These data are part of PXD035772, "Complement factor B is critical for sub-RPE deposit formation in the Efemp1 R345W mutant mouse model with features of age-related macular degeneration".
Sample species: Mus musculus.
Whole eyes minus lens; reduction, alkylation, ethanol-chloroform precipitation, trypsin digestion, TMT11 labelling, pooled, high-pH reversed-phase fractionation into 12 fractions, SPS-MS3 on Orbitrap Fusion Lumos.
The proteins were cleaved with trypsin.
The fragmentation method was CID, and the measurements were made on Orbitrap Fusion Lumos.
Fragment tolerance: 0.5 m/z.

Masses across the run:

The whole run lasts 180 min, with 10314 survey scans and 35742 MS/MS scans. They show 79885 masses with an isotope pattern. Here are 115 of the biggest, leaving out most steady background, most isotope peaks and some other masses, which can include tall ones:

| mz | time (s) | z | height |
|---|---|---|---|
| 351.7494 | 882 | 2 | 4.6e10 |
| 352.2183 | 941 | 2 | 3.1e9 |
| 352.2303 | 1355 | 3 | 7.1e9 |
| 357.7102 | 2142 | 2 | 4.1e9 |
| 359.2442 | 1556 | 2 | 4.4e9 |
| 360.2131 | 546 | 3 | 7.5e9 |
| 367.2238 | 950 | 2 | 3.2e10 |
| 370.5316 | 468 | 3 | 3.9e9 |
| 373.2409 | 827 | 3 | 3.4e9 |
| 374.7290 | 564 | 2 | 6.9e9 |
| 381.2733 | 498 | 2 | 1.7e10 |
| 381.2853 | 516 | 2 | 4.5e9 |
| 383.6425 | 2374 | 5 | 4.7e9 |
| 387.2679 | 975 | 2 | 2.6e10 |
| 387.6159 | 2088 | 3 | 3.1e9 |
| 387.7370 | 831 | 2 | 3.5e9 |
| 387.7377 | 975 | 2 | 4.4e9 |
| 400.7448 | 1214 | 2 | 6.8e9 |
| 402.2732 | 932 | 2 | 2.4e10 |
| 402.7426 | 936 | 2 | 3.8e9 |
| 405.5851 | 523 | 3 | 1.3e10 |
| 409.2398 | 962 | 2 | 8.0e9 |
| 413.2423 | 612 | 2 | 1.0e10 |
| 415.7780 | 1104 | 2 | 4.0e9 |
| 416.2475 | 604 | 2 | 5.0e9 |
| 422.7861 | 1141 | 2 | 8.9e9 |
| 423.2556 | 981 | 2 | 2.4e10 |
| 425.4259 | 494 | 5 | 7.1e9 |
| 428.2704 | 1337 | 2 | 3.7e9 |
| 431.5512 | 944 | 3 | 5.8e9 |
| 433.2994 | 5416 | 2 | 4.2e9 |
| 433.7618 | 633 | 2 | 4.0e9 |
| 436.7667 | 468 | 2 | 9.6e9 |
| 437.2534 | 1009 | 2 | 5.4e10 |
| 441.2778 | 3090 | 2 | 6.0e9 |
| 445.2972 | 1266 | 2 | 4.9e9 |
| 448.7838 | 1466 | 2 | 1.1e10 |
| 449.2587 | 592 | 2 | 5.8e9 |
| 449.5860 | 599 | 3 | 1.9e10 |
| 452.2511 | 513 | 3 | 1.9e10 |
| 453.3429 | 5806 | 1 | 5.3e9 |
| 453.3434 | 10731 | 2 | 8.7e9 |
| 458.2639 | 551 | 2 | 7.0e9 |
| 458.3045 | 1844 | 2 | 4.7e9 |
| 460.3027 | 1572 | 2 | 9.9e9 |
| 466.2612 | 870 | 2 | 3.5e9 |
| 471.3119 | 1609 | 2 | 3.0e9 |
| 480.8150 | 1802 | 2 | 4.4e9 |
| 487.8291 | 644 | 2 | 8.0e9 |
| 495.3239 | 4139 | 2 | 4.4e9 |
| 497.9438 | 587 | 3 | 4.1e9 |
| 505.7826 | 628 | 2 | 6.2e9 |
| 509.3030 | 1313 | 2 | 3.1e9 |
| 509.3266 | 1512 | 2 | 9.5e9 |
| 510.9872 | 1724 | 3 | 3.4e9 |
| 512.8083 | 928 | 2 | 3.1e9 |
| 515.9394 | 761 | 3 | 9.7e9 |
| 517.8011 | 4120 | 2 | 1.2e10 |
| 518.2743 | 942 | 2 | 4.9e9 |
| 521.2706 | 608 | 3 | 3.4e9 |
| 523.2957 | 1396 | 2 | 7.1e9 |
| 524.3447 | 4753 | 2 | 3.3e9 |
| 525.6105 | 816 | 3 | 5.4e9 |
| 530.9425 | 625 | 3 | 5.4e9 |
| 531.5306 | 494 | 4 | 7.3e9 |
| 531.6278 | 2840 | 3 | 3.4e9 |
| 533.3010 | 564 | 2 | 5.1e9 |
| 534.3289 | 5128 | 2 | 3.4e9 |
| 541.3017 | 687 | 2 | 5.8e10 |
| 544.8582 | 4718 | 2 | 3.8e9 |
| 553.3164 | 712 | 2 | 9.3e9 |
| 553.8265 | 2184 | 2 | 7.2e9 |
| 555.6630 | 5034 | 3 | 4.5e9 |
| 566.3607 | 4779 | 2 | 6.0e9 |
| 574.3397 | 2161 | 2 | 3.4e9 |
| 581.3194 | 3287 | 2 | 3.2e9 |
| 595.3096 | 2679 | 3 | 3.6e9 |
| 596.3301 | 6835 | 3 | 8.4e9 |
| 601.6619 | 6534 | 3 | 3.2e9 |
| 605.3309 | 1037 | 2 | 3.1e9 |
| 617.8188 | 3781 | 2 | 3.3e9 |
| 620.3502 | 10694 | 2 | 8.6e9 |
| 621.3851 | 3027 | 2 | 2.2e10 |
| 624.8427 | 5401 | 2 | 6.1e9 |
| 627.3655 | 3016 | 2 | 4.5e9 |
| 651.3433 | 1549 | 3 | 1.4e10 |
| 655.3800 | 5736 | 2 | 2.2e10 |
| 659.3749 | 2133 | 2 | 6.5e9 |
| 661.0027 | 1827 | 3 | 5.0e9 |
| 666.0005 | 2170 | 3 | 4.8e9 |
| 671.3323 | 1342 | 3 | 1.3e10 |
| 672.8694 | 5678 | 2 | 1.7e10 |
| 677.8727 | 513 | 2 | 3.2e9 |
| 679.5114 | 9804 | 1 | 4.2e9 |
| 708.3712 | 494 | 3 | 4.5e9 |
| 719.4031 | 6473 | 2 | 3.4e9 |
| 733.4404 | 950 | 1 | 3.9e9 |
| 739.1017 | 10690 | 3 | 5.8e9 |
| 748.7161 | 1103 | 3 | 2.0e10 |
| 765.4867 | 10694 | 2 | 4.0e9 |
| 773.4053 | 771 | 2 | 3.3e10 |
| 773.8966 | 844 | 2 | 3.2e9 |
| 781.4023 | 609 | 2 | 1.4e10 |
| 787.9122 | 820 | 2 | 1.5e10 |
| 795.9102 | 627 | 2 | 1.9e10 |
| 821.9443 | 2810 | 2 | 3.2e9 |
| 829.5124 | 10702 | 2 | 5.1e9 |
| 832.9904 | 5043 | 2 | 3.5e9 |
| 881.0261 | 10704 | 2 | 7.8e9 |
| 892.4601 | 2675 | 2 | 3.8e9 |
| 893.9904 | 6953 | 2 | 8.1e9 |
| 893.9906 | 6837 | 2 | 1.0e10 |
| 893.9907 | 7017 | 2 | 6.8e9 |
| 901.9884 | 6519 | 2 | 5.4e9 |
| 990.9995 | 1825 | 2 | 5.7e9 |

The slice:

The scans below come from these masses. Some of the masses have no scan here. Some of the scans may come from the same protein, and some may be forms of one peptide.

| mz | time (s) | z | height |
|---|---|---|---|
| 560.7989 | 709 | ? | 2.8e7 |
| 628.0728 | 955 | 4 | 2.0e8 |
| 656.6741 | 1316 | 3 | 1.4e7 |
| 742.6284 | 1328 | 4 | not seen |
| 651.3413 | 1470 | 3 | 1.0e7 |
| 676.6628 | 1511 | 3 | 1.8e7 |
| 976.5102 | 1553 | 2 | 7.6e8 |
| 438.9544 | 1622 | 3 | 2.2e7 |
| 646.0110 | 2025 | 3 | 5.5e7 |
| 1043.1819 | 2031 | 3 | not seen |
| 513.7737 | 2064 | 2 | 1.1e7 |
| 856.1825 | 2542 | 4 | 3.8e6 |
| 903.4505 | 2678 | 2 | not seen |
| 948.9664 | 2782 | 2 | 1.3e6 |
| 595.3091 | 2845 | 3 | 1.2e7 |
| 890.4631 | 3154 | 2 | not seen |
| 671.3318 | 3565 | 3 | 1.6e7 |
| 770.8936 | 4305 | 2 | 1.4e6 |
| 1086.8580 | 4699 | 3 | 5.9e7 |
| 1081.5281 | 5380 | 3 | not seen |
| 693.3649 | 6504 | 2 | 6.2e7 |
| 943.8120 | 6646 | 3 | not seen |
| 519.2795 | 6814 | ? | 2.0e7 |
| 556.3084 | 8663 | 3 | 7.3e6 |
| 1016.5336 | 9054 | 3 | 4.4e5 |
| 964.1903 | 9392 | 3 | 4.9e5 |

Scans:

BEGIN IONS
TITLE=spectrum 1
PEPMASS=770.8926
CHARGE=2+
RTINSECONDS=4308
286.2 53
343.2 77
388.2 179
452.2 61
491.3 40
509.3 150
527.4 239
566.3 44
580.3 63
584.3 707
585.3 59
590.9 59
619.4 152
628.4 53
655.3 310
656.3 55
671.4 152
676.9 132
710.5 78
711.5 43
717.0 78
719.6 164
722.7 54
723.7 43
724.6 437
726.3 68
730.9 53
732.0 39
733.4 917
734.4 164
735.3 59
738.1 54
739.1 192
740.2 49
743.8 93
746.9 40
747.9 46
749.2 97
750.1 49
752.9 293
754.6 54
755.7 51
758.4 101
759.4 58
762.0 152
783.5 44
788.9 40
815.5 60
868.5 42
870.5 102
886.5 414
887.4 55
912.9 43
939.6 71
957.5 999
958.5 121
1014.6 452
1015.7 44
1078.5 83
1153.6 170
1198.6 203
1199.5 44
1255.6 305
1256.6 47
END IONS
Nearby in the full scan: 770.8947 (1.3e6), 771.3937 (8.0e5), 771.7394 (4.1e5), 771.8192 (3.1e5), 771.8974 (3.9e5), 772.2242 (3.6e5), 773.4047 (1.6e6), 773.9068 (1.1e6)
Matched peaks:
b9: 957.5
y7: 584.3
b10: 1014.6
b8: 886.5
y8: 655.3
b13: 1255.6
y6: 527.4
b12: 1198.6
b2: 388.2
y14: 1153.6
b5: 671.4
prec-H2O(2+): 762.0
y6-H2O: 509.3
b9 isotope: 958.5
y11: 870.5
b6: 758.4
y4: 343.2
b9-H2O: 939.6
b7: 815.5
y7 isotope: 585.3
b6 isotope: 759.4
b8 isotope: 887.4
y8 isotope: 656.3
y3: 286.2
b13 isotope: 1256.6
b12 isotope: 1199.5
b10 isotope: 1015.7
y10: 783.5
y7-H2O: 566.3
b8-H2O: 868.5
Leading candidate: [TMT6plex]-GTPGESGAAGPSGPIG
How sure: 0.99

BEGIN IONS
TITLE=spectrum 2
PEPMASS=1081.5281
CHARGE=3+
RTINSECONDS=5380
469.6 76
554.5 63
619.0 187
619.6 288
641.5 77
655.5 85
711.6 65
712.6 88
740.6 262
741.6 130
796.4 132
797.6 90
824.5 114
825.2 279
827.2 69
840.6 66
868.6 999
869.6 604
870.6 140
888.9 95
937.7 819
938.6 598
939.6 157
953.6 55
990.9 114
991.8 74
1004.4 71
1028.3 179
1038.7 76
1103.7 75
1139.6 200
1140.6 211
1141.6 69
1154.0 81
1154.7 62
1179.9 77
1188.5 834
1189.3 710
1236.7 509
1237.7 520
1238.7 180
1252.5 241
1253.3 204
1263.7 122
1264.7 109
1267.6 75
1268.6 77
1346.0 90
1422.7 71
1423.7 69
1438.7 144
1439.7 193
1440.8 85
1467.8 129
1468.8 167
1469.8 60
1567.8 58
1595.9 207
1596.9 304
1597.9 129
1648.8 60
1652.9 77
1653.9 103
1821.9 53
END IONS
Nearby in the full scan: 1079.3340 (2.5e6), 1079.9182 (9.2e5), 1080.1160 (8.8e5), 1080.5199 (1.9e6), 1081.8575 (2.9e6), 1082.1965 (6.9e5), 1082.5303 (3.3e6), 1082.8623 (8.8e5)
Matched peaks: -
Leading candidate: not identified

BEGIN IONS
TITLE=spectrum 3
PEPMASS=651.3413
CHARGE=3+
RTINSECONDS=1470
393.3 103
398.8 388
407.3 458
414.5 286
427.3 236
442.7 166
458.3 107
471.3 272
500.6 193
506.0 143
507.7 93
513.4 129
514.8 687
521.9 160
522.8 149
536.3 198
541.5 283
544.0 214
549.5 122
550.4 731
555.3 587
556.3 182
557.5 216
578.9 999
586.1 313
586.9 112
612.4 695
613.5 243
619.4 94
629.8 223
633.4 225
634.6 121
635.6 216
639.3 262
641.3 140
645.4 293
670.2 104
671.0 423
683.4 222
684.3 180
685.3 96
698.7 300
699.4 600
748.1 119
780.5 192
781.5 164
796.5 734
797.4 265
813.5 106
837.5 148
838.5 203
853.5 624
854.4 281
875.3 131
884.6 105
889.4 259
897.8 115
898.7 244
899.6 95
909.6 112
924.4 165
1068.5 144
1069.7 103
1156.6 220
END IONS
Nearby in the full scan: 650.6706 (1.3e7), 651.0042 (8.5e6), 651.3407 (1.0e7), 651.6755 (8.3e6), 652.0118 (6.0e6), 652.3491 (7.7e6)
Matched peaks:
b11(2+): 578.9
y8: 796.5
b10(2+): 550.4
y6: 612.4
b9(2+): 514.8
y9: 853.5
b14(2+): 699.4
y5: 555.3
b6(2+): 407.3
b13(2+): 671.0
y8(2+): 398.8
y9 isotope: 854.4
b8(2+): 471.3
y8 isotope: 797.4
b18(2+): 889.4
y6 isotope: 613.5
y9(2+): 427.3
y7: 683.4
b11: 1156.6
b12(2+): 635.6
y5 isotope: 556.3
y10: 924.4
y12: 1068.5
b15(2+): 748.1
y4: 458.3
b6: 813.5
b7: 884.6
y12 isotope: 1069.7
Leading candidate: [TMT6plex]-RGSPGEAGSAGP[Oxidation]AGPP[Oxidation]GLR
How sure: 0.75

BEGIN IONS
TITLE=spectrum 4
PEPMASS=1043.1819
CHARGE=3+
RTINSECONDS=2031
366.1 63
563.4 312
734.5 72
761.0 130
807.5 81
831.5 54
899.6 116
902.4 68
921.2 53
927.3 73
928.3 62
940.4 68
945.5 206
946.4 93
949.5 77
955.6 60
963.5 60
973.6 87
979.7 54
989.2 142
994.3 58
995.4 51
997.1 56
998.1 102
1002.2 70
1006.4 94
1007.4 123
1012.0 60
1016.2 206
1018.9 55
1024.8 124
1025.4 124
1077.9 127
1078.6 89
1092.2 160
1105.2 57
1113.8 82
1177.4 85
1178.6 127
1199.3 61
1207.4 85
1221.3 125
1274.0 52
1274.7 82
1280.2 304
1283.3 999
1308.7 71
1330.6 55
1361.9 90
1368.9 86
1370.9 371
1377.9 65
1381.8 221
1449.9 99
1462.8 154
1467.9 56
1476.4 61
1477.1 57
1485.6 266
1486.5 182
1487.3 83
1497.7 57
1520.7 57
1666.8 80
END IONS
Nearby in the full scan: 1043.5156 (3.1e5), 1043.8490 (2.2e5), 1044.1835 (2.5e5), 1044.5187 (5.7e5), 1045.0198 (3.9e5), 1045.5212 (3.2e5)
Matched peaks: -
Leading candidate: none found

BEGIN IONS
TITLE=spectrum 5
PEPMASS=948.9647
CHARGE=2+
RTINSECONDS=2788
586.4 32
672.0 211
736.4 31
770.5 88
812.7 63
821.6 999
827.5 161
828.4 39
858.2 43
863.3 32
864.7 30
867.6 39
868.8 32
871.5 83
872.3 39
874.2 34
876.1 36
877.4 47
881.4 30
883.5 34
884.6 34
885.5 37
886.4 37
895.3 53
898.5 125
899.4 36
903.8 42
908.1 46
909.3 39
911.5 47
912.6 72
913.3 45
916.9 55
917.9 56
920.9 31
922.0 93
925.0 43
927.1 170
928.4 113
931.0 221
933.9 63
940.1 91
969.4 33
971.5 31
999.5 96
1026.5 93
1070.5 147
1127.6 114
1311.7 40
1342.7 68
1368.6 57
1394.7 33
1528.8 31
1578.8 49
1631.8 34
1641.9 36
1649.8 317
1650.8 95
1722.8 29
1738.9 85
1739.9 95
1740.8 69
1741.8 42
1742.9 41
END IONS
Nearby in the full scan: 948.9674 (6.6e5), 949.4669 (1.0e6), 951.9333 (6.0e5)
Matched peaks:
y9: 827.5
b12: 1070.5
y10: 898.5
b13: 1127.6
b10: 928.4
b11: 999.5
y12: 1026.5
prec-H2O(2+): 940.1
y8: 770.5
b9: 871.5
b16: 1368.6
b18: 1578.8
b15: 1311.7
b9 isotope: 872.3
y9 isotope: 828.4
y10 isotope: 899.4
y11: 969.4
y6: 586.4
a11: 971.5
y10-NH3: 881.4
b20: 1722.8
Leading candidate: GERGTPGESGAAGPSGPIGSR
How sure: 0.99

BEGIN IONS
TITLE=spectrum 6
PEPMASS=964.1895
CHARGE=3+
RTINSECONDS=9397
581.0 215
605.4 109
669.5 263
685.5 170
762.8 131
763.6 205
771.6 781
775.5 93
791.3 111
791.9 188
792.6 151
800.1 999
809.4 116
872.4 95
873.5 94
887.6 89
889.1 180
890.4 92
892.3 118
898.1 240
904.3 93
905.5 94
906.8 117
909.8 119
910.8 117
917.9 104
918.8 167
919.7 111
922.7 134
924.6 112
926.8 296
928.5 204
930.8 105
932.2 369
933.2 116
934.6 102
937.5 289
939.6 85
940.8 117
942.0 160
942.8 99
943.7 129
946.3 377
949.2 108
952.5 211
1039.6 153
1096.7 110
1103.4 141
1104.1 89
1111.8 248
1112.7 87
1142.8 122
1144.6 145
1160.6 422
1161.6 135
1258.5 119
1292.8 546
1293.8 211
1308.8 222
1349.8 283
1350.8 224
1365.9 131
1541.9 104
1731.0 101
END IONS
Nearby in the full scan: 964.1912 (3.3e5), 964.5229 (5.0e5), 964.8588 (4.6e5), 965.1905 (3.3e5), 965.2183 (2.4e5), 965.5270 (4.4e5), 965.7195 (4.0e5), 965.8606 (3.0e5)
Matched peaks:
y15(2+): 800.1
y14(2+): 771.6
b12: 1292.8
y10: 1160.6
y18(2+): 926.8
b13: 1349.8
y17(2+): 898.1
b13 isotope: 1350.8
y10(2+): 581.0
b12 isotope: 1293.8
b8: 952.5
b5: 685.5
b19-H2O(2+): 942.0
b9: 1039.6
y10 isotope: 1161.6
b18(2+): 922.7
b26(2+): 1258.5
a8: 924.6
b10: 1096.7
y4: 605.4
y14: 1541.9
b8-H2O: 934.6
b17: 1731.0
y6: 775.5
y22(2+): 1104.1
Leading candidate: [TMT6plex]-GEVGLPGLSGPVGPP[Oxidation]GNP[Oxidation]GTNGLTGAK[TMT6plex]
How sure: 0.35

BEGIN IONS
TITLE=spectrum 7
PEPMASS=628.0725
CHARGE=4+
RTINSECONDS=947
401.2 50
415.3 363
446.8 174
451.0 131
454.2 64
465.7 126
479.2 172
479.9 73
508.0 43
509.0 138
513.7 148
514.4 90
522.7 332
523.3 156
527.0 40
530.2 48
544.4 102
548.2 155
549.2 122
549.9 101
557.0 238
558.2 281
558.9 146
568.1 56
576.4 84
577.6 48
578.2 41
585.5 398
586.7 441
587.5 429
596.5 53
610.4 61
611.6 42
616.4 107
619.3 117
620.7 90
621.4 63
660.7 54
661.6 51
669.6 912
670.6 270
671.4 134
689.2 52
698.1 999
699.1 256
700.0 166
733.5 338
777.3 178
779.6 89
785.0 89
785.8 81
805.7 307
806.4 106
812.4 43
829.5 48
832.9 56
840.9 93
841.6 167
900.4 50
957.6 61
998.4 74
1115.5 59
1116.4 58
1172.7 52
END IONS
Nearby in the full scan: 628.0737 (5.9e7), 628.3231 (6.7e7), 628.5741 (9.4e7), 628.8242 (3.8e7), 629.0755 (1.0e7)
Matched peaks:
y15(2+): 698.1
y14(2+): 669.6
b11(2+): 586.7
y12(2+): 585.5
a2 or b6(2+): 415.3
y16(2+): 733.5
b9(2+): 522.7
y18(2+): 805.7
y6-H2O or b10(2+): 558.2
y11(2+): 557.0
y17(2+): 777.3
y14(3+): 446.8
b8(2+): 479.2
b7(2+): 451.0
y15(3+): 465.7
y19(2+): 840.9
y13(2+): 620.7
y6: 576.4
y10-NH3: 998.4
b8: 957.6
b10: 1115.5
b17(2+): 832.9
b11: 1172.7
b7: 900.4
b6: 829.5
b3: 530.2
b6-NH3: 812.4
Leading candidate: [TMT6plex]-RGSP[Oxidation]GEAGSAGPAGPP[Oxidation]GLRGSP[Oxidation]GSR
How sure: 0.75

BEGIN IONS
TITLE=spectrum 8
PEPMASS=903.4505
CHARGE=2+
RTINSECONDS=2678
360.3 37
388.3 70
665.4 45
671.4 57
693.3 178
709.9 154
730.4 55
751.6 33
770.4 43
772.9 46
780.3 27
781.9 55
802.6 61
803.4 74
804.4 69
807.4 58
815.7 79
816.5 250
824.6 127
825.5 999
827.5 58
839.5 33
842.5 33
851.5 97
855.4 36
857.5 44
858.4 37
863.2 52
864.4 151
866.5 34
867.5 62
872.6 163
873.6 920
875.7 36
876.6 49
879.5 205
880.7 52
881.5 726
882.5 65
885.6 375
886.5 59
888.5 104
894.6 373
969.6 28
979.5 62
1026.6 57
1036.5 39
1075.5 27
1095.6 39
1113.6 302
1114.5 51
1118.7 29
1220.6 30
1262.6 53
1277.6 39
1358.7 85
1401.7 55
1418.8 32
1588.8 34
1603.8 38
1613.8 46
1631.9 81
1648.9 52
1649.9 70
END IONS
Compared with scan 5, the neutral mass is about 91.03 Da lighter. Recurring here: that scan's y8, y9, y11 and y12. Moved by the same mass: scan 5's b9 to 780.3 (b6 here), b12 to 979.5 (b9 here), b13 to 1036.5 (b10 here), b15 to 1220.6 (b12 here), b16 to 1277.6 (b13 here).
Matched peaks:
y10-NH3: 881.5
prec-H2O(2+): 894.6
y13: 1113.6
b5: 693.3
y16(2+): 709.9
b17: 1631.9
b2: 388.3
y10-NH3 isotope: 882.5
b9: 979.5
y9: 827.5
y12: 1026.6
y16-NH3: 1401.7
y13 isotope: 1114.5
b17-H2O: 1613.8
a5: 665.4
y8: 770.4
b10: 1036.5
y13-H2O: 1095.6
b13: 1277.6
a17: 1603.8
a2: 360.3
y16: 1418.8
b12: 1220.6
y11: 969.6
b6: 780.3
Leading candidate: [TMT6plex]-GTPGESGAAGPSGPIGSR with a sodium ion in place of a proton (+21.982 Da); the site is not settled
How sure: 0.90

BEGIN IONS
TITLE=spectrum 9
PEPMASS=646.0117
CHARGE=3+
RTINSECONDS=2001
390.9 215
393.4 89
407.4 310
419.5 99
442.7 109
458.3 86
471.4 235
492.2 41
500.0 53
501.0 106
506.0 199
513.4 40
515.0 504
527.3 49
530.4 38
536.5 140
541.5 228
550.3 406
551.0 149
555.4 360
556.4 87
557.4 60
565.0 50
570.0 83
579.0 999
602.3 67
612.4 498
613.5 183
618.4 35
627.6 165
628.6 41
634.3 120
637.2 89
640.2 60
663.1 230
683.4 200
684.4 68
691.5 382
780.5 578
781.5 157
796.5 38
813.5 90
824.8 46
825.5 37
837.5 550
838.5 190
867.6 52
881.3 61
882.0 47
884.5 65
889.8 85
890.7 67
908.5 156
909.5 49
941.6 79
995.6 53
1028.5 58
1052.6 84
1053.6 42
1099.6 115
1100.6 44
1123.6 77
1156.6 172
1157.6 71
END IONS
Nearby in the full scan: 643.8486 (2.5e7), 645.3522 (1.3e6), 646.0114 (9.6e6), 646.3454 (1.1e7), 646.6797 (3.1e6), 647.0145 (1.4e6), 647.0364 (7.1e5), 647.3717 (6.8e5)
Matched peaks:
b11(2+): 579.0
y8: 780.5
y9: 837.5
b9(2+): 515.0
y6: 612.4
b10(2+): 550.3
b14(2+): 691.5
y5: 555.4
b6(2+): 407.4
b8(2+): 471.4
b13(2+): 663.1
b10-H2O(2+): 541.5
y8(2+): 390.9
y7: 683.4
b9-H2O(2+): 506.0
y9 isotope: 838.5
y6 isotope: 613.5
b11: 1156.6
b12(2+): 627.6
y8 isotope: 781.5
y10: 908.5
b10: 1099.6
b7(2+): 442.7
y9(2+): 419.5
b6: 813.5
y5 isotope: 556.4
y4: 458.3
y12: 1052.6
b11-H2O(2+): 570.0
b8: 941.6
y13: 1123.6
b11 isotope: 1157.6
b5: 684.4
b7: 884.5
b9: 1028.5
y11: 995.6
y10 isotope: 909.5
b10 isotope: 1100.6
y12 isotope: 1053.6
b3-NH3: 513.4
b3: 530.4
Leading candidate: [TMT6plex]-RGSPGEAGSAGPAGPP[Oxidation]GLR
How sure: 0.75

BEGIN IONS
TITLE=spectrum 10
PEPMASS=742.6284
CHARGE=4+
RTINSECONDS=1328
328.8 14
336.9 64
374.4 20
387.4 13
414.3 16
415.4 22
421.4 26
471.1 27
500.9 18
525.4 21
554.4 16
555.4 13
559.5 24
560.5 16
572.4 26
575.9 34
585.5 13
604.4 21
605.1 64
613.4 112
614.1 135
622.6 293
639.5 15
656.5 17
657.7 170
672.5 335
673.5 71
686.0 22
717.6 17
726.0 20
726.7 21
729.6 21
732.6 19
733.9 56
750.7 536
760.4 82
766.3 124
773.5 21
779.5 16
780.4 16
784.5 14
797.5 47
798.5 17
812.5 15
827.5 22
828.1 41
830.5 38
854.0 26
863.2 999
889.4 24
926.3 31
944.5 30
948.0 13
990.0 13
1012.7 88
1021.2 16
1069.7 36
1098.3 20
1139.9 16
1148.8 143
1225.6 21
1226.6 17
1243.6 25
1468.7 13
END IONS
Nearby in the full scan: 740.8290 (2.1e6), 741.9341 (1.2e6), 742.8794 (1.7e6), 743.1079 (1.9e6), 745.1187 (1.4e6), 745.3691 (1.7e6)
Matched peaks:
b14(2+): 863.2
y7: 672.5
y13(2+): 622.6
y14(2+): 657.7
b20(2+): 1148.8
b6-H2O: 766.3
y13-H2O(2+): 613.4
b17(2+): 1012.7
y7 isotope: 673.5
y7(2+): 336.9
y9: 830.5
b18(2+): 1069.7
y10: 944.5
y13: 1243.6
y6: 559.5
b2: 415.4
y8: 773.5
Leading candidate: [TMT6plex]-GQP[Oxidation]GAQGVK[TMT6plex]GEP[Oxidation]GAP[Oxidation]GENGTP[Oxidation]GQAGAR
How sure: 0.70

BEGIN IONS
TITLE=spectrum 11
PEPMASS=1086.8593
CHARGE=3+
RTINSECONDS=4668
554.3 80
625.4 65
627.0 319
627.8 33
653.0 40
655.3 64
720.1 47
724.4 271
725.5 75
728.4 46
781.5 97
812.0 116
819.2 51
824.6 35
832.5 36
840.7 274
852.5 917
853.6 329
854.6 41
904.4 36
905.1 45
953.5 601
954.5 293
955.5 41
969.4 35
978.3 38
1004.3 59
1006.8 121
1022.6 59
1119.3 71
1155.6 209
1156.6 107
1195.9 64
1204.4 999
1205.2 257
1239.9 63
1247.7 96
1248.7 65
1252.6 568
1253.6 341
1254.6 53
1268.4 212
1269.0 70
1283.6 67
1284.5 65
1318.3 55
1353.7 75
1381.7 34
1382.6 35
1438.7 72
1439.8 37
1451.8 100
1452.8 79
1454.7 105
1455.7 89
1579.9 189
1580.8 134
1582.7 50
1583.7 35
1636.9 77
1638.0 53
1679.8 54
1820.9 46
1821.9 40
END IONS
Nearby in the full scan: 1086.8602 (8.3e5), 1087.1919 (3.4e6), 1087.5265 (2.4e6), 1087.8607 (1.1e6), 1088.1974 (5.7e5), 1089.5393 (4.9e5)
Matched peaks:
y25(2+): 1204.4
b8: 852.5
y10: 953.5
y13: 1252.6
y13 isotope: 1253.6
b8 isotope: 853.6
y13(2+): 627.0
y10 isotope: 954.5
y18(2+): 840.7
b6: 724.4
y27(2+): 1268.4
b15: 1579.9
b15 isotope: 1580.8
y21(2+): 1006.8
y17(2+): 812.0
b14: 1451.8
b7: 781.5
b12: 1247.7
y6 or b4: 554.3
b14 isotope: 1452.8
b16: 1636.9
b6 isotope: 725.5
y15: 1438.7
y23(2+): 1119.3
b12 isotope: 1248.7
b5: 625.4
y7: 655.3
b10: 1022.6
y18: 1679.8
b16 isotope: 1638.0
b16(2+): 819.2
b18: 1820.9
b18 isotope: 1821.9
y15 isotope: 1439.8
y19(2+): 904.4
a8: 824.6
Leading candidate: [TMT6plex]-GPP[Oxidation]GAVGAP[Oxidation]GPQGFQGP[Oxidation]AGEP[Oxidation]GEP[Oxidation]GQTGPAGPR
How sure: 0.60
Alternative assignments: [TMT6plex]-GPP[Oxidation]GAVGAPGP[Oxidation]QGFQGP[Oxidation]AGEP[Oxidation]GEP[Oxidation]GQTGPAGPR - 0.05

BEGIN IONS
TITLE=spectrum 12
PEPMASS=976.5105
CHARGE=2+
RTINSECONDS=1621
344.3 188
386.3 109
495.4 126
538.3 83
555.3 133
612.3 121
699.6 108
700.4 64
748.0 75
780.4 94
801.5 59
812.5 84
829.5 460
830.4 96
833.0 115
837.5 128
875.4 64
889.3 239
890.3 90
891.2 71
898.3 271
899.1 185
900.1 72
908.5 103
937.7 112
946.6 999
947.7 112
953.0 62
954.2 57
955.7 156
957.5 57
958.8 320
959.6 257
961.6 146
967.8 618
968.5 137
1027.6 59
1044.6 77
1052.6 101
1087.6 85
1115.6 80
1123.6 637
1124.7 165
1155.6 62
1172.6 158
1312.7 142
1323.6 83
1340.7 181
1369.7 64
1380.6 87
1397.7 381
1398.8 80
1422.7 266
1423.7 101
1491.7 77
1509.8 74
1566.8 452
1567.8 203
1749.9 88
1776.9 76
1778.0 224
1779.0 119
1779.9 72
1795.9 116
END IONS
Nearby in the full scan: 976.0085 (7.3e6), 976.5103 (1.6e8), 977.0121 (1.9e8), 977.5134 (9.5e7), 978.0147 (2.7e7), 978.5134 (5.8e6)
Matched peaks:
y13: 1123.6
prec-H2O(2+): 967.8
b6: 829.5
y18: 1566.8
b14: 1397.7
y16: 1422.7
b18: 1778.0
y18 isotope: 1567.8
b13: 1340.7
y13 isotope: 1124.7
b11: 1172.6
a13: 1312.7
y5: 555.3
y9: 837.5
y6: 612.3
b18 isotope: 1779.0
b17(2+): 833.0
b1: 386.3
b14(2+): 699.6
y10: 908.5
y12: 1052.6
y16 isotope: 1423.7
b6 isotope: 830.4
y8: 780.4
a18: 1749.9
b14-NH3: 1380.6
a10: 1087.6
b6-NH3: 812.5
b13-NH3: 1323.6
y5-NH3: 538.3
b14 isotope: 1398.8
b10: 1115.6
y17-H2O: 1491.7
b9: 1044.6
b15(2+): 748.0
y17: 1509.8
a14: 1369.7
b5: 700.4
b11-NH3: 1155.6
b9-NH3: 1027.6
a6: 801.5
b8: 957.5
Leading candidate: [TMT6plex]-RGSP[Oxidation]GEAGSAGPAGPP[Oxidation]GLR
How sure: 0.70

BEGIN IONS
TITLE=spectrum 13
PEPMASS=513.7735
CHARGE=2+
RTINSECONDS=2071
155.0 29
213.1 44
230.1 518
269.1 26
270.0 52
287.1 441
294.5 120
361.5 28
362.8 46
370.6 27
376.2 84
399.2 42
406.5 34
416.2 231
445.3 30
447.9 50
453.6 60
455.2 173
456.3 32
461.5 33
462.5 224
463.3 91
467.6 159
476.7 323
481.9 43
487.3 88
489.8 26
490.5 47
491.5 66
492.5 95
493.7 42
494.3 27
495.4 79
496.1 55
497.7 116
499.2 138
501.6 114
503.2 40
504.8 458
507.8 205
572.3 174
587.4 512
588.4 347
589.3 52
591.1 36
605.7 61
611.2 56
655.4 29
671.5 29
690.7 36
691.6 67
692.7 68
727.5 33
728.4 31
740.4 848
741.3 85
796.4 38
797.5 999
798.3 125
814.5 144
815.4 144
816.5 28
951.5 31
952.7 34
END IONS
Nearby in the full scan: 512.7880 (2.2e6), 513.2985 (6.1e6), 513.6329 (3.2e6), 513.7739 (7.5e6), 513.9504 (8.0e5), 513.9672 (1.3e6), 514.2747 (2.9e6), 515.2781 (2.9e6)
Matched peaks:
b7: 797.5
y8 or b6: 740.4
y2: 230.1
prec-H2O(2+): 504.8
y3: 287.1
b2: 416.2
b4: 572.3
y5: 455.2
b7 isotope: 798.3
a3: 487.3
y7: 611.2
y2-NH3: 213.1
y5 isotope: 456.3
y3-H2O: 269.1
Leading candidate: [TMT6plex]-GEVGPAGPN
How sure: 0.95

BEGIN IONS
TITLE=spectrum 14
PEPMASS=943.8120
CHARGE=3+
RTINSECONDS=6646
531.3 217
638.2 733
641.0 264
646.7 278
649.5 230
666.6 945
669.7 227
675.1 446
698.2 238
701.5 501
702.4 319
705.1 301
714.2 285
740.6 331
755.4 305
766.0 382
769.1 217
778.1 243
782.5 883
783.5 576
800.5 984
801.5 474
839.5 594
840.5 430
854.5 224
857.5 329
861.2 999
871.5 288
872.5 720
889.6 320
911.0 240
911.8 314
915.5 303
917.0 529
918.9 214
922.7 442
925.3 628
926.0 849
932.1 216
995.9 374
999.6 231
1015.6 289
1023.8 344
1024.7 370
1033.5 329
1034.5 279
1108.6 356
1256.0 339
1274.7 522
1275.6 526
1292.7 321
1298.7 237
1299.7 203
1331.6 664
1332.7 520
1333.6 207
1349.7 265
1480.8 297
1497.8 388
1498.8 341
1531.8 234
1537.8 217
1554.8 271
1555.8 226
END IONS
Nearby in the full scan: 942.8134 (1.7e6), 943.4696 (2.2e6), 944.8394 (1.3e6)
Matched peaks:
b6: 800.5
b6-H2O: 782.5
b7-H2O: 839.5
b6-H2O isotope: 783.5
y14: 1275.6
b5: 701.5
b6 isotope: 801.5
b15: 1497.8
b15 isotope: 1498.8
b27(2+): 1256.0
b15-H2O(2+): 740.6
b7: 857.5
b19-H2O(2+): 889.6
b15-NH3: 1480.8
y24(2+): 1015.6
y11: 1034.5
b16: 1554.8
b16(2+): 778.1
b12: 1298.7
y18: 1531.8
b16 isotope: 1555.8
b16-NH3: 1537.8
b3: 531.3
b16-H2O(2+): 769.1
b12 isotope: 1299.7
Leading candidate: [TMT6plex]-GEN[Deamidated]GIVGPTGSVGAAGPSGPNGPPGPVGSR
How sure: 0.85

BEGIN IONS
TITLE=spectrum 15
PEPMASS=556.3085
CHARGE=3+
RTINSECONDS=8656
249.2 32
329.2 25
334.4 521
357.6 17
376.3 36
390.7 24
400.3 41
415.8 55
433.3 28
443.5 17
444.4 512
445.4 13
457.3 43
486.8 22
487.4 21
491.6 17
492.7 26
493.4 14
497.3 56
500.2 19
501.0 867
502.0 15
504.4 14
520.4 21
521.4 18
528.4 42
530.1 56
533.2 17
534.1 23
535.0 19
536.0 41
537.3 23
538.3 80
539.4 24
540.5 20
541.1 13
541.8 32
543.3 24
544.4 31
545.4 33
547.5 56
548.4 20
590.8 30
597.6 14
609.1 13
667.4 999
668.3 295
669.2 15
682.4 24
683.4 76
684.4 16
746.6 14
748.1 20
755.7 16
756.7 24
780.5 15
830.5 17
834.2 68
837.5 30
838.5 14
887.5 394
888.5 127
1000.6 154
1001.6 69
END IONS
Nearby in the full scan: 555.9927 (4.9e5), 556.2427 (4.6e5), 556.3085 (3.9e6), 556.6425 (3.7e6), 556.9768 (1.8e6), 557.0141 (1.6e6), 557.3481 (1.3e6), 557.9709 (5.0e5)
Matched peaks:
y7: 667.4
b8(2+): 501.0
y7(2+): 334.4
b7(2+): 444.4
b7: 887.5
y7 isotope: 668.3
b8: 1000.6
b7 isotope: 888.5
b5: 683.4
b8 isotope: 1001.6
y9: 837.5
y3: 329.2
y8(2+): 390.7
b5 isotope: 684.4
y8: 780.5
y9 isotope: 838.5
Leading candidate: [TMT6plex]-GLPGEFGLP[Oxidation]GPAGPR
How sure: 0.75

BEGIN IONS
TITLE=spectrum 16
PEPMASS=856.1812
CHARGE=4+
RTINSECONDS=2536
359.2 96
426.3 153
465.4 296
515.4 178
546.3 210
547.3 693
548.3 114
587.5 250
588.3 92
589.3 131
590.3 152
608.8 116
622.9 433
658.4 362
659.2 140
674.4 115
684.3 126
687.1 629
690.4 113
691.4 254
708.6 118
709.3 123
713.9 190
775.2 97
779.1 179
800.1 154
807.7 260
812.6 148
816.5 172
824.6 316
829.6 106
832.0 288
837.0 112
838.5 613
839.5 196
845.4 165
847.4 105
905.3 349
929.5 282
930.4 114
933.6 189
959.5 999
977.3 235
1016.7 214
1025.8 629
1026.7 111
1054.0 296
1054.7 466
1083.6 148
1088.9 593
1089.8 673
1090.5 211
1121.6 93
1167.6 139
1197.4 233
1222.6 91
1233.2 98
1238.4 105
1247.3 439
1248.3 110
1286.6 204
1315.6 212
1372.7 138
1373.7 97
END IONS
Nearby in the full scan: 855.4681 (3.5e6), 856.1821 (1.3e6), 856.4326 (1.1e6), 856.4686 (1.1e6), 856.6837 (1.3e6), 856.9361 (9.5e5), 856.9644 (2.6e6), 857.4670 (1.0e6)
Matched peaks:
b30(3+): 959.5
y3: 547.3
y22(2+): 1089.8
y20(2+): 1025.8
b13(2+): 687.1
b26(2+): 1247.3
b11(2+) or y18(3+): 622.9
b12(2+): 658.4
y17(2+): 905.3
y7(2+): 465.4
b26(3+): 832.0
y7: 929.5
b16(2+): 807.7
b10(2+): 587.5
y19(2+): 977.3
y25(2+): 1197.4
b12: 1315.6
y18(2+): 933.6
b15(2+): 779.1
b8(2+): 515.4
y6: 816.5
y15(2+): 800.1
b13: 1372.7
y20(3+): 684.3
y3 isotope: 548.3
y7 isotope: 930.4
b13 isotope: 1373.7
y1-NH3: 359.2
Leading candidate: [TMT6plex]-GERGTP[Oxidation]GESGAAGPSGPIGSRGPSGAP[Oxidation]GPDGNK[TMT6plex]
How sure: 0.30

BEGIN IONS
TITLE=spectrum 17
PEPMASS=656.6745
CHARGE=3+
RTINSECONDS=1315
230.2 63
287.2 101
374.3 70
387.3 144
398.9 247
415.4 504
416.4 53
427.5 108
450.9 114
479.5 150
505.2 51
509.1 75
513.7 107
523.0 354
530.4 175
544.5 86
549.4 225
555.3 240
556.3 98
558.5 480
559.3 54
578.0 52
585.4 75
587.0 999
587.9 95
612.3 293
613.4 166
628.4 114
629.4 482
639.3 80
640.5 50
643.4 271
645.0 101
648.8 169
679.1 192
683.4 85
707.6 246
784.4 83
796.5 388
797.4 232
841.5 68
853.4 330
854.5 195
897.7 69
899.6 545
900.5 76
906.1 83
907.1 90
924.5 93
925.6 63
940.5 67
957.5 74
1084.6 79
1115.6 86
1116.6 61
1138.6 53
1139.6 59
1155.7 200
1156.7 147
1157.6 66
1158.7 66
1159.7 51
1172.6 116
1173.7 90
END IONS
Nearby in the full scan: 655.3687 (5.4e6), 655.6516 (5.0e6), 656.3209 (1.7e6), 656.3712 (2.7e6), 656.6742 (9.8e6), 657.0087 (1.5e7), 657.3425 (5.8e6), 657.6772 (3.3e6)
Matched peaks:
b11(2+): 587.0
a2: 415.4
b10(2+): 558.5
y8: 796.5
b9(2+): 523.0
y9: 853.4
y6: 612.3
b4 or b12(2+): 643.4
y8(2+): 398.9
b14(2+): 707.6
y5: 555.3
y8 isotope: 797.4
b10-H2O(2+): 549.4
y9 isotope: 854.5
b13(2+): 679.1
b3: 530.4
b8(2+): 479.5
b11: 1172.6
b7(2+): 450.9
y9(2+): 427.5
y5 isotope: 556.3
y10: 924.5
b11 isotope: 1173.7
b10: 1115.6
y7: 683.4
b7: 900.5
b8: 957.5
b18(2+): 897.7
b8-NH3: 940.5
y10 isotope: 925.6
b10 isotope: 1116.6
y13: 1139.6
b11-H2O(2+): 578.0
Leading candidate: [TMT6plex]-RGSP[Oxidation]GEAGSAGP[Oxidation]AGPP[Oxidation]GLR
How sure: 0.60

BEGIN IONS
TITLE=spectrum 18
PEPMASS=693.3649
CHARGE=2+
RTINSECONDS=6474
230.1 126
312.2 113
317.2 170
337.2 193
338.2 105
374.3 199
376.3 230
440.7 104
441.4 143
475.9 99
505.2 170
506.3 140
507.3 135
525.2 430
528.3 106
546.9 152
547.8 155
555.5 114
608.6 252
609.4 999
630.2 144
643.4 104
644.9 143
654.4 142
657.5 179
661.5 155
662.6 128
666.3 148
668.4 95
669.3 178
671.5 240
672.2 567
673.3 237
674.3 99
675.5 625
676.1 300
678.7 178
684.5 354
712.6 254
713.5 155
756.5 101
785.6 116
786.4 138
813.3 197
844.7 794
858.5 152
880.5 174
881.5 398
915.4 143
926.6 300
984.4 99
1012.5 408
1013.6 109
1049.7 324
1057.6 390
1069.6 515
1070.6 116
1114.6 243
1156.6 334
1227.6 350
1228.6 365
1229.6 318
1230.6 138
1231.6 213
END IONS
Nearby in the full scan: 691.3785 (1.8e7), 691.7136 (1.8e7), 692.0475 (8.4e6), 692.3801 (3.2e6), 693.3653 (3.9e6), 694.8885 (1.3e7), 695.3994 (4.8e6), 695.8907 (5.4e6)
Matched peaks:
y11: 1069.6
y10: 1012.5
b9: 1057.6
prec-H2O(2+): 684.5
b8: 926.6
b10: 1114.6
b2: 374.3
b7: 813.3
b1: 317.2
y8: 858.5
y6: 630.2
y9: 915.4
y11 isotope: 1070.6
y10 isotope: 1013.6
b4: 528.3
b6: 756.5
Leading candidate: [TMT6plex]-SGPGPMGLMGPR
How sure: 0.99

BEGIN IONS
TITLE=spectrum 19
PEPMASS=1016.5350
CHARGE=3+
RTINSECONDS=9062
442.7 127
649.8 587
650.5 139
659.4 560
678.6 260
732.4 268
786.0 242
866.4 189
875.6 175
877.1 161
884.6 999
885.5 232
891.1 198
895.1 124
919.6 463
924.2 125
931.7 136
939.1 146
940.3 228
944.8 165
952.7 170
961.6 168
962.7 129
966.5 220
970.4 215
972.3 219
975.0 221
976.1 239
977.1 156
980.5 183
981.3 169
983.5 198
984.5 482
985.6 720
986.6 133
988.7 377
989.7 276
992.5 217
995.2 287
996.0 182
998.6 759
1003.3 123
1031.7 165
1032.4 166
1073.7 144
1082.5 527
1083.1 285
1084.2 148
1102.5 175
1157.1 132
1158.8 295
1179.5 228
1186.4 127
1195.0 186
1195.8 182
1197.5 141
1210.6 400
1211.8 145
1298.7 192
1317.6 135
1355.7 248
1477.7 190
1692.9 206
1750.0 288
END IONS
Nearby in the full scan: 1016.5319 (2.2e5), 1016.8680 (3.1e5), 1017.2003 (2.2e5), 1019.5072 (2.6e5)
Matched peaks:
y7: 884.6
b9: 985.6
y11(2+): 649.8
y4: 659.4
b23(2+): 1082.5
y18(2+): 919.6
b12: 1210.6
y24(2+): 1158.8
b19: 1750.0
b6: 732.4
y12(2+): 678.6
y12: 1355.7
y15(2+): 786.0
y7 isotope: 885.5
b18: 1692.9
y17(2+): 891.1
y11: 1298.7
b15: 1477.7
b26(2+): 1195.0
b21(2+): 980.5
b19(2+): 875.6
y21(2+): 1032.4
y8: 1031.7
b9 isotope: 986.6
b20(2+): 924.2
Leading candidate: [TMT6plex]-GSDGSVGPVGPAGPIGSAGPP[Oxidation]GFPGAP[Oxidation]GP[Oxidation]K[TMT6plex]
How sure: 0.35

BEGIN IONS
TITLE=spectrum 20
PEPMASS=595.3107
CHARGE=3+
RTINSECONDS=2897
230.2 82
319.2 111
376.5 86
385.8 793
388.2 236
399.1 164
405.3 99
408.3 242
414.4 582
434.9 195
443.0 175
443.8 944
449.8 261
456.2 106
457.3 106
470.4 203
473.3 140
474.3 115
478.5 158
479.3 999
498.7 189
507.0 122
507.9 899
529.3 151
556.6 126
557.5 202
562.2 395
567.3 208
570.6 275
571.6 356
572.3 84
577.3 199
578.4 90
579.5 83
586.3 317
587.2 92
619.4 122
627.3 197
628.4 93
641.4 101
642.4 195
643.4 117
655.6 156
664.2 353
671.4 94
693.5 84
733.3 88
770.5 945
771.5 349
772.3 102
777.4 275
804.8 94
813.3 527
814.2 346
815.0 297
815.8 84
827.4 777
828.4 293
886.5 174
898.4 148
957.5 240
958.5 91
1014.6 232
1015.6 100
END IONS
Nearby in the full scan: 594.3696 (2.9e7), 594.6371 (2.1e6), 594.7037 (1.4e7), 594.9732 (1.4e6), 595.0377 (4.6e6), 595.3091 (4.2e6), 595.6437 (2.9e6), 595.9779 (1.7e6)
Against scan 8, this peptide measures about 21.98 Da lighter. Recurring here: scan 8's b2, y8 and y9. Shifted by that mass: scan 8's b5 to 671.4, b9 to 957.5, b10 to 1014.6.
Matched peaks:
b9(2+): 479.3
y8: 770.5
b10(2+): 507.9
y8(2+): 385.8
y9: 827.4
y9(2+): 414.4
y8 isotope: 771.5
y6: 586.3
y9 isotope: 828.4
y10(2+): 449.8
b9: 957.5
b2: 388.2
b10: 1014.6
b9-H2O(2+): 470.4
y13(2+): 557.5
b8: 886.5
y5: 529.3
y10: 898.4
b13-H2O(2+): 619.4
y3: 319.2
b10 isotope: 1015.6
b5: 671.4
y6 isotope: 587.2
b9 isotope: 958.5
b15(2+): 733.3
Leading candidate: [TMT6plex]-GTPGESGAAGPSGPIGSR
How sure: 0.99

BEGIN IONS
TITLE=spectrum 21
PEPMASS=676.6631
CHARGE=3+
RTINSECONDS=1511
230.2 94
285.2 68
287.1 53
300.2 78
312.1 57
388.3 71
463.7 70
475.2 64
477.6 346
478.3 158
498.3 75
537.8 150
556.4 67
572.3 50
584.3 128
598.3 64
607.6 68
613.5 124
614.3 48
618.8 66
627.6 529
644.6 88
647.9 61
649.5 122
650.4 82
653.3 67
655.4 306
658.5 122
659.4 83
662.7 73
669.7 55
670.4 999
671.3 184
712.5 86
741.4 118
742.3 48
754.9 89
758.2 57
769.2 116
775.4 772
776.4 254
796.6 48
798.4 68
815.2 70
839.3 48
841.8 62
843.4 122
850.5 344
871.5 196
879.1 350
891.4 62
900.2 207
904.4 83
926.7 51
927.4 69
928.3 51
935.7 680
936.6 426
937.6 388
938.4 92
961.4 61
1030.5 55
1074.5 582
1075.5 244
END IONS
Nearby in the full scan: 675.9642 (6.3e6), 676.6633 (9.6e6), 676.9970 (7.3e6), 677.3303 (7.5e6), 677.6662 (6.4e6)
Matched peaks: -
Leading candidate: unassigned

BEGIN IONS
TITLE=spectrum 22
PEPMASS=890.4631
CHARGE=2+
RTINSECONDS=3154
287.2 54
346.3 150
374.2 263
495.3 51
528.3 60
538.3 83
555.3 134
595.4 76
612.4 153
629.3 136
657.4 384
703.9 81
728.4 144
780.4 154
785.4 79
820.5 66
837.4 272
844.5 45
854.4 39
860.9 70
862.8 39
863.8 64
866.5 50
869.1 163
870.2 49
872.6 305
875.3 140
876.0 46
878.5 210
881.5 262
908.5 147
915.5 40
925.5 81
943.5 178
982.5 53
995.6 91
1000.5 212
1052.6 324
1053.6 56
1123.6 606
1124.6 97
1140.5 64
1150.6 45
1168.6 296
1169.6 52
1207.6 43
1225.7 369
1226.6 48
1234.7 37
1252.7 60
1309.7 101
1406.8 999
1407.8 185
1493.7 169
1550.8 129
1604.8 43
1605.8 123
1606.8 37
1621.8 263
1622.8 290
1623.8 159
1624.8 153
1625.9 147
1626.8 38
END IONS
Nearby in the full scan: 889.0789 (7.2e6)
Matched peaks:
y16: 1406.8
y13: 1123.6
b5: 657.4
b13: 1225.7
y12: 1052.6
b8: 872.6
b12: 1168.6
y9: 837.4
b2: 374.2
prec-H2O(2+): 881.5
b10: 1000.5
y16 isotope: 1407.8
b9: 943.5
y17: 1493.7
y8: 780.4
y6: 612.4
a2: 346.3
y10: 908.5
b6: 728.4
a5: 629.3
y5: 555.3
b17: 1605.8
y15: 1309.7
y13 isotope: 1124.6
y11: 995.6
y5-NH3: 538.3
y16(2+): 703.9
b9-H2O: 925.5
b7: 785.4
y6-NH3: 595.4
y9-NH3: 820.5
a12: 1140.5
b4: 528.3
y14: 1252.7
y12 isotope: 1053.6
b1: 287.2
b10-H2O: 982.5
b12 isotope: 1169.6
b13 isotope: 1226.6
a8: 844.5
b12-H2O: 1150.6
b13-H2O: 1207.6
a9: 915.5
b8-H2O: 854.4
y14-H2O: 1234.7
b17 isotope: 1606.8
Leading candidate: [TMT6plex]-GSPGEAGSAGPAGPP[Oxidation]GLR
How sure: 0.65

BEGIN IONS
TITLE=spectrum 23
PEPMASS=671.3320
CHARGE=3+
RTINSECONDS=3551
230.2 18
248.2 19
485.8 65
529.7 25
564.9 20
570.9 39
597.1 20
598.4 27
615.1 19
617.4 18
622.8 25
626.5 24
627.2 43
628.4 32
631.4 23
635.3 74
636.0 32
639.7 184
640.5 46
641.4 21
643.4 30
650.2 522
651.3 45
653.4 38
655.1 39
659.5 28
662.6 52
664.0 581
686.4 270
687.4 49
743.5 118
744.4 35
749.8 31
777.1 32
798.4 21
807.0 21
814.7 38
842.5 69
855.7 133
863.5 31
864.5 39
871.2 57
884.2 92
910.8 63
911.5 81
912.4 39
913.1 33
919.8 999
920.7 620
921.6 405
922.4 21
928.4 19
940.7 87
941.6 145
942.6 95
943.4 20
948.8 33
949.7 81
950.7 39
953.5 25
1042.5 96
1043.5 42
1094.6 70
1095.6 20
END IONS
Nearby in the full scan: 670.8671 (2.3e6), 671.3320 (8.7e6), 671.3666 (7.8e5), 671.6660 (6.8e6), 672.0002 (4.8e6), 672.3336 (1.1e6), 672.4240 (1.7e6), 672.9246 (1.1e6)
Matched peaks:
b17(2+): 919.8
y13(2+): 664.0
b5: 686.4
y7: 743.5
y10: 1042.5
b11(2+): 635.3
b15(2+): 842.5
b16(2+): 871.2
b5 isotope: 687.4
y10 isotope: 1043.5
b10(2+): 570.9
y7 isotope: 744.4
b14(2+): 777.1
y17(2+): 863.5
y15(2+): 749.8
b8-NH3: 953.5
y16(2+): 807.0
Leading candidate: [TMT6plex]-GP[Oxidation]NGDAGRP[Oxidation]GEP[Oxidation]GLMGPR
How sure: 0.65
Alternative assignments: [TMT6plex]-GP[Oxidation]NGDAGRP[Oxidation]GEPGLM[Oxidation]GPR - 0.05

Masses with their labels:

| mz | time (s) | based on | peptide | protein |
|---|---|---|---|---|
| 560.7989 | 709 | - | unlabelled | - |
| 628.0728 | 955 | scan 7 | [TMT6plex]-RGSP[Oxidation]GEAGSAGPAGPP[Oxidation]GLRGSP[Oxidation]GSR (uncertain) | Col1a2, if the peptide is right |
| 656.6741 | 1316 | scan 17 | [TMT6plex]-RGSP[Oxidation]GEAGSAGP[Oxidation]AGPP[Oxidation]GLR (uncertain) | Col1a2, if the peptide is right |
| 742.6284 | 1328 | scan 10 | [TMT6plex]-GQP[Oxidation]GAQGVK[TMT6plex]GEP[Oxidation]GAP[Oxidation]GENGTP[Oxidation]GQAGAR (uncertain) | Col1a2, if the peptide is right |
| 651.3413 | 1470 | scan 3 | [TMT6plex]-RGSPGEAGSAGP[Oxidation]AGPP[Oxidation]GLR (uncertain) | Col1a2, if the peptide is right |
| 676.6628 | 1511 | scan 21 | unlabelled | - |
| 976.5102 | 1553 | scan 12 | [TMT6plex]-RGSP[Oxidation]GEAGSAGPAGPP[Oxidation]GLR (uncertain) | Col1a2, if the peptide is right |
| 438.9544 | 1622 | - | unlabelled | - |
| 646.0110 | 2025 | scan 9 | [TMT6plex]-RGSPGEAGSAGPAGPP[Oxidation]GLR (uncertain) | Col1a2, if the peptide is right |
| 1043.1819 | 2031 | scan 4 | unlabelled | - |
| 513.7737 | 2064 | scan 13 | [TMT6plex]-GEVGPAGPN | Col1a2 |
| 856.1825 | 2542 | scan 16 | [TMT6plex]-GERGTP[Oxidation]GESGAAGPSGPIGSRGPSGAP[Oxidation]GPDGNK[TMT6plex] (only a guess) | Col1a2, if the peptide is right |
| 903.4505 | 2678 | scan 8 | [TMT6plex]-GTPGESGAAGPSGPIGSR with a sodium ion in place of a proton (+21.982 Da) (unlocalised) | Col1a2 |
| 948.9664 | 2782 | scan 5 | GERGTPGESGAAGPSGPIGSR | Col1a2 |
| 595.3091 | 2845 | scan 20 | [TMT6plex]-GTPGESGAAGPSGPIGSR | Col1a2 |
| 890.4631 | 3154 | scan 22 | [TMT6plex]-GSPGEAGSAGPAGPP[Oxidation]GLR (uncertain) | Col1a2, if the peptide is right |
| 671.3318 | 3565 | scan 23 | [TMT6plex]-GP[Oxidation]NGDAGRP[Oxidation]GEP[Oxidation]GLMGPR (uncertain) | Col1a2, if the peptide is right |
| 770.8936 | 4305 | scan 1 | [TMT6plex]-GTPGESGAAGPSGPIG | Col1a2 |
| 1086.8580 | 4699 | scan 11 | [TMT6plex]-GPP[Oxidation]GAVGAP[Oxidation]GPQGFQGP[Oxidation]AGEP[Oxidation]GEP[Oxidation]GQTGPAGPR (uncertain) | Col1a2, if the peptide is right |
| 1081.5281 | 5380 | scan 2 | unlabelled | - |
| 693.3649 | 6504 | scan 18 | [TMT6plex]-SGPGPMGLMGPR | Col1a2 |
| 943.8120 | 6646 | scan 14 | [TMT6plex]-GEN[Deamidated]GIVGPTGSVGAAGPSGPNGPPGPVGSR | Col1a2 |
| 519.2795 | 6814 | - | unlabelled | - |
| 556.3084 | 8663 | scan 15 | [TMT6plex]-GLPGEFGLP[Oxidation]GPAGPR (uncertain) | Col1a2, if the peptide is right |
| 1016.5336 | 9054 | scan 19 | [TMT6plex]-GSDGSVGPVGPAGPIGSAGPP[Oxidation]GFPGAP[Oxidation]GP[Oxidation]K[TMT6plex] (only a guess) | Col1a2, if the peptide is right |
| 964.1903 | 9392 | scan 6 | [TMT6plex]-GEVGLPGLSGPVGPP[Oxidation]GNP[Oxidation]GTNGLTGAK[TMT6plex] (only a guess) | Col1a2, if the peptide is right |

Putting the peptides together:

- Scans 1, 5, 8, 13, 14, 18 and 20: 6 peptides of Collagen alpha-2(I) chain (Col1a2, Q01149). These scans cover residues 94-105, 595-615, 721-729 and 754-783 of its 1372 residues. Scans 3, 6, 7, 9, 10, 11, 12, 15, 16, 17, 19, 22 and 23 may belong here too.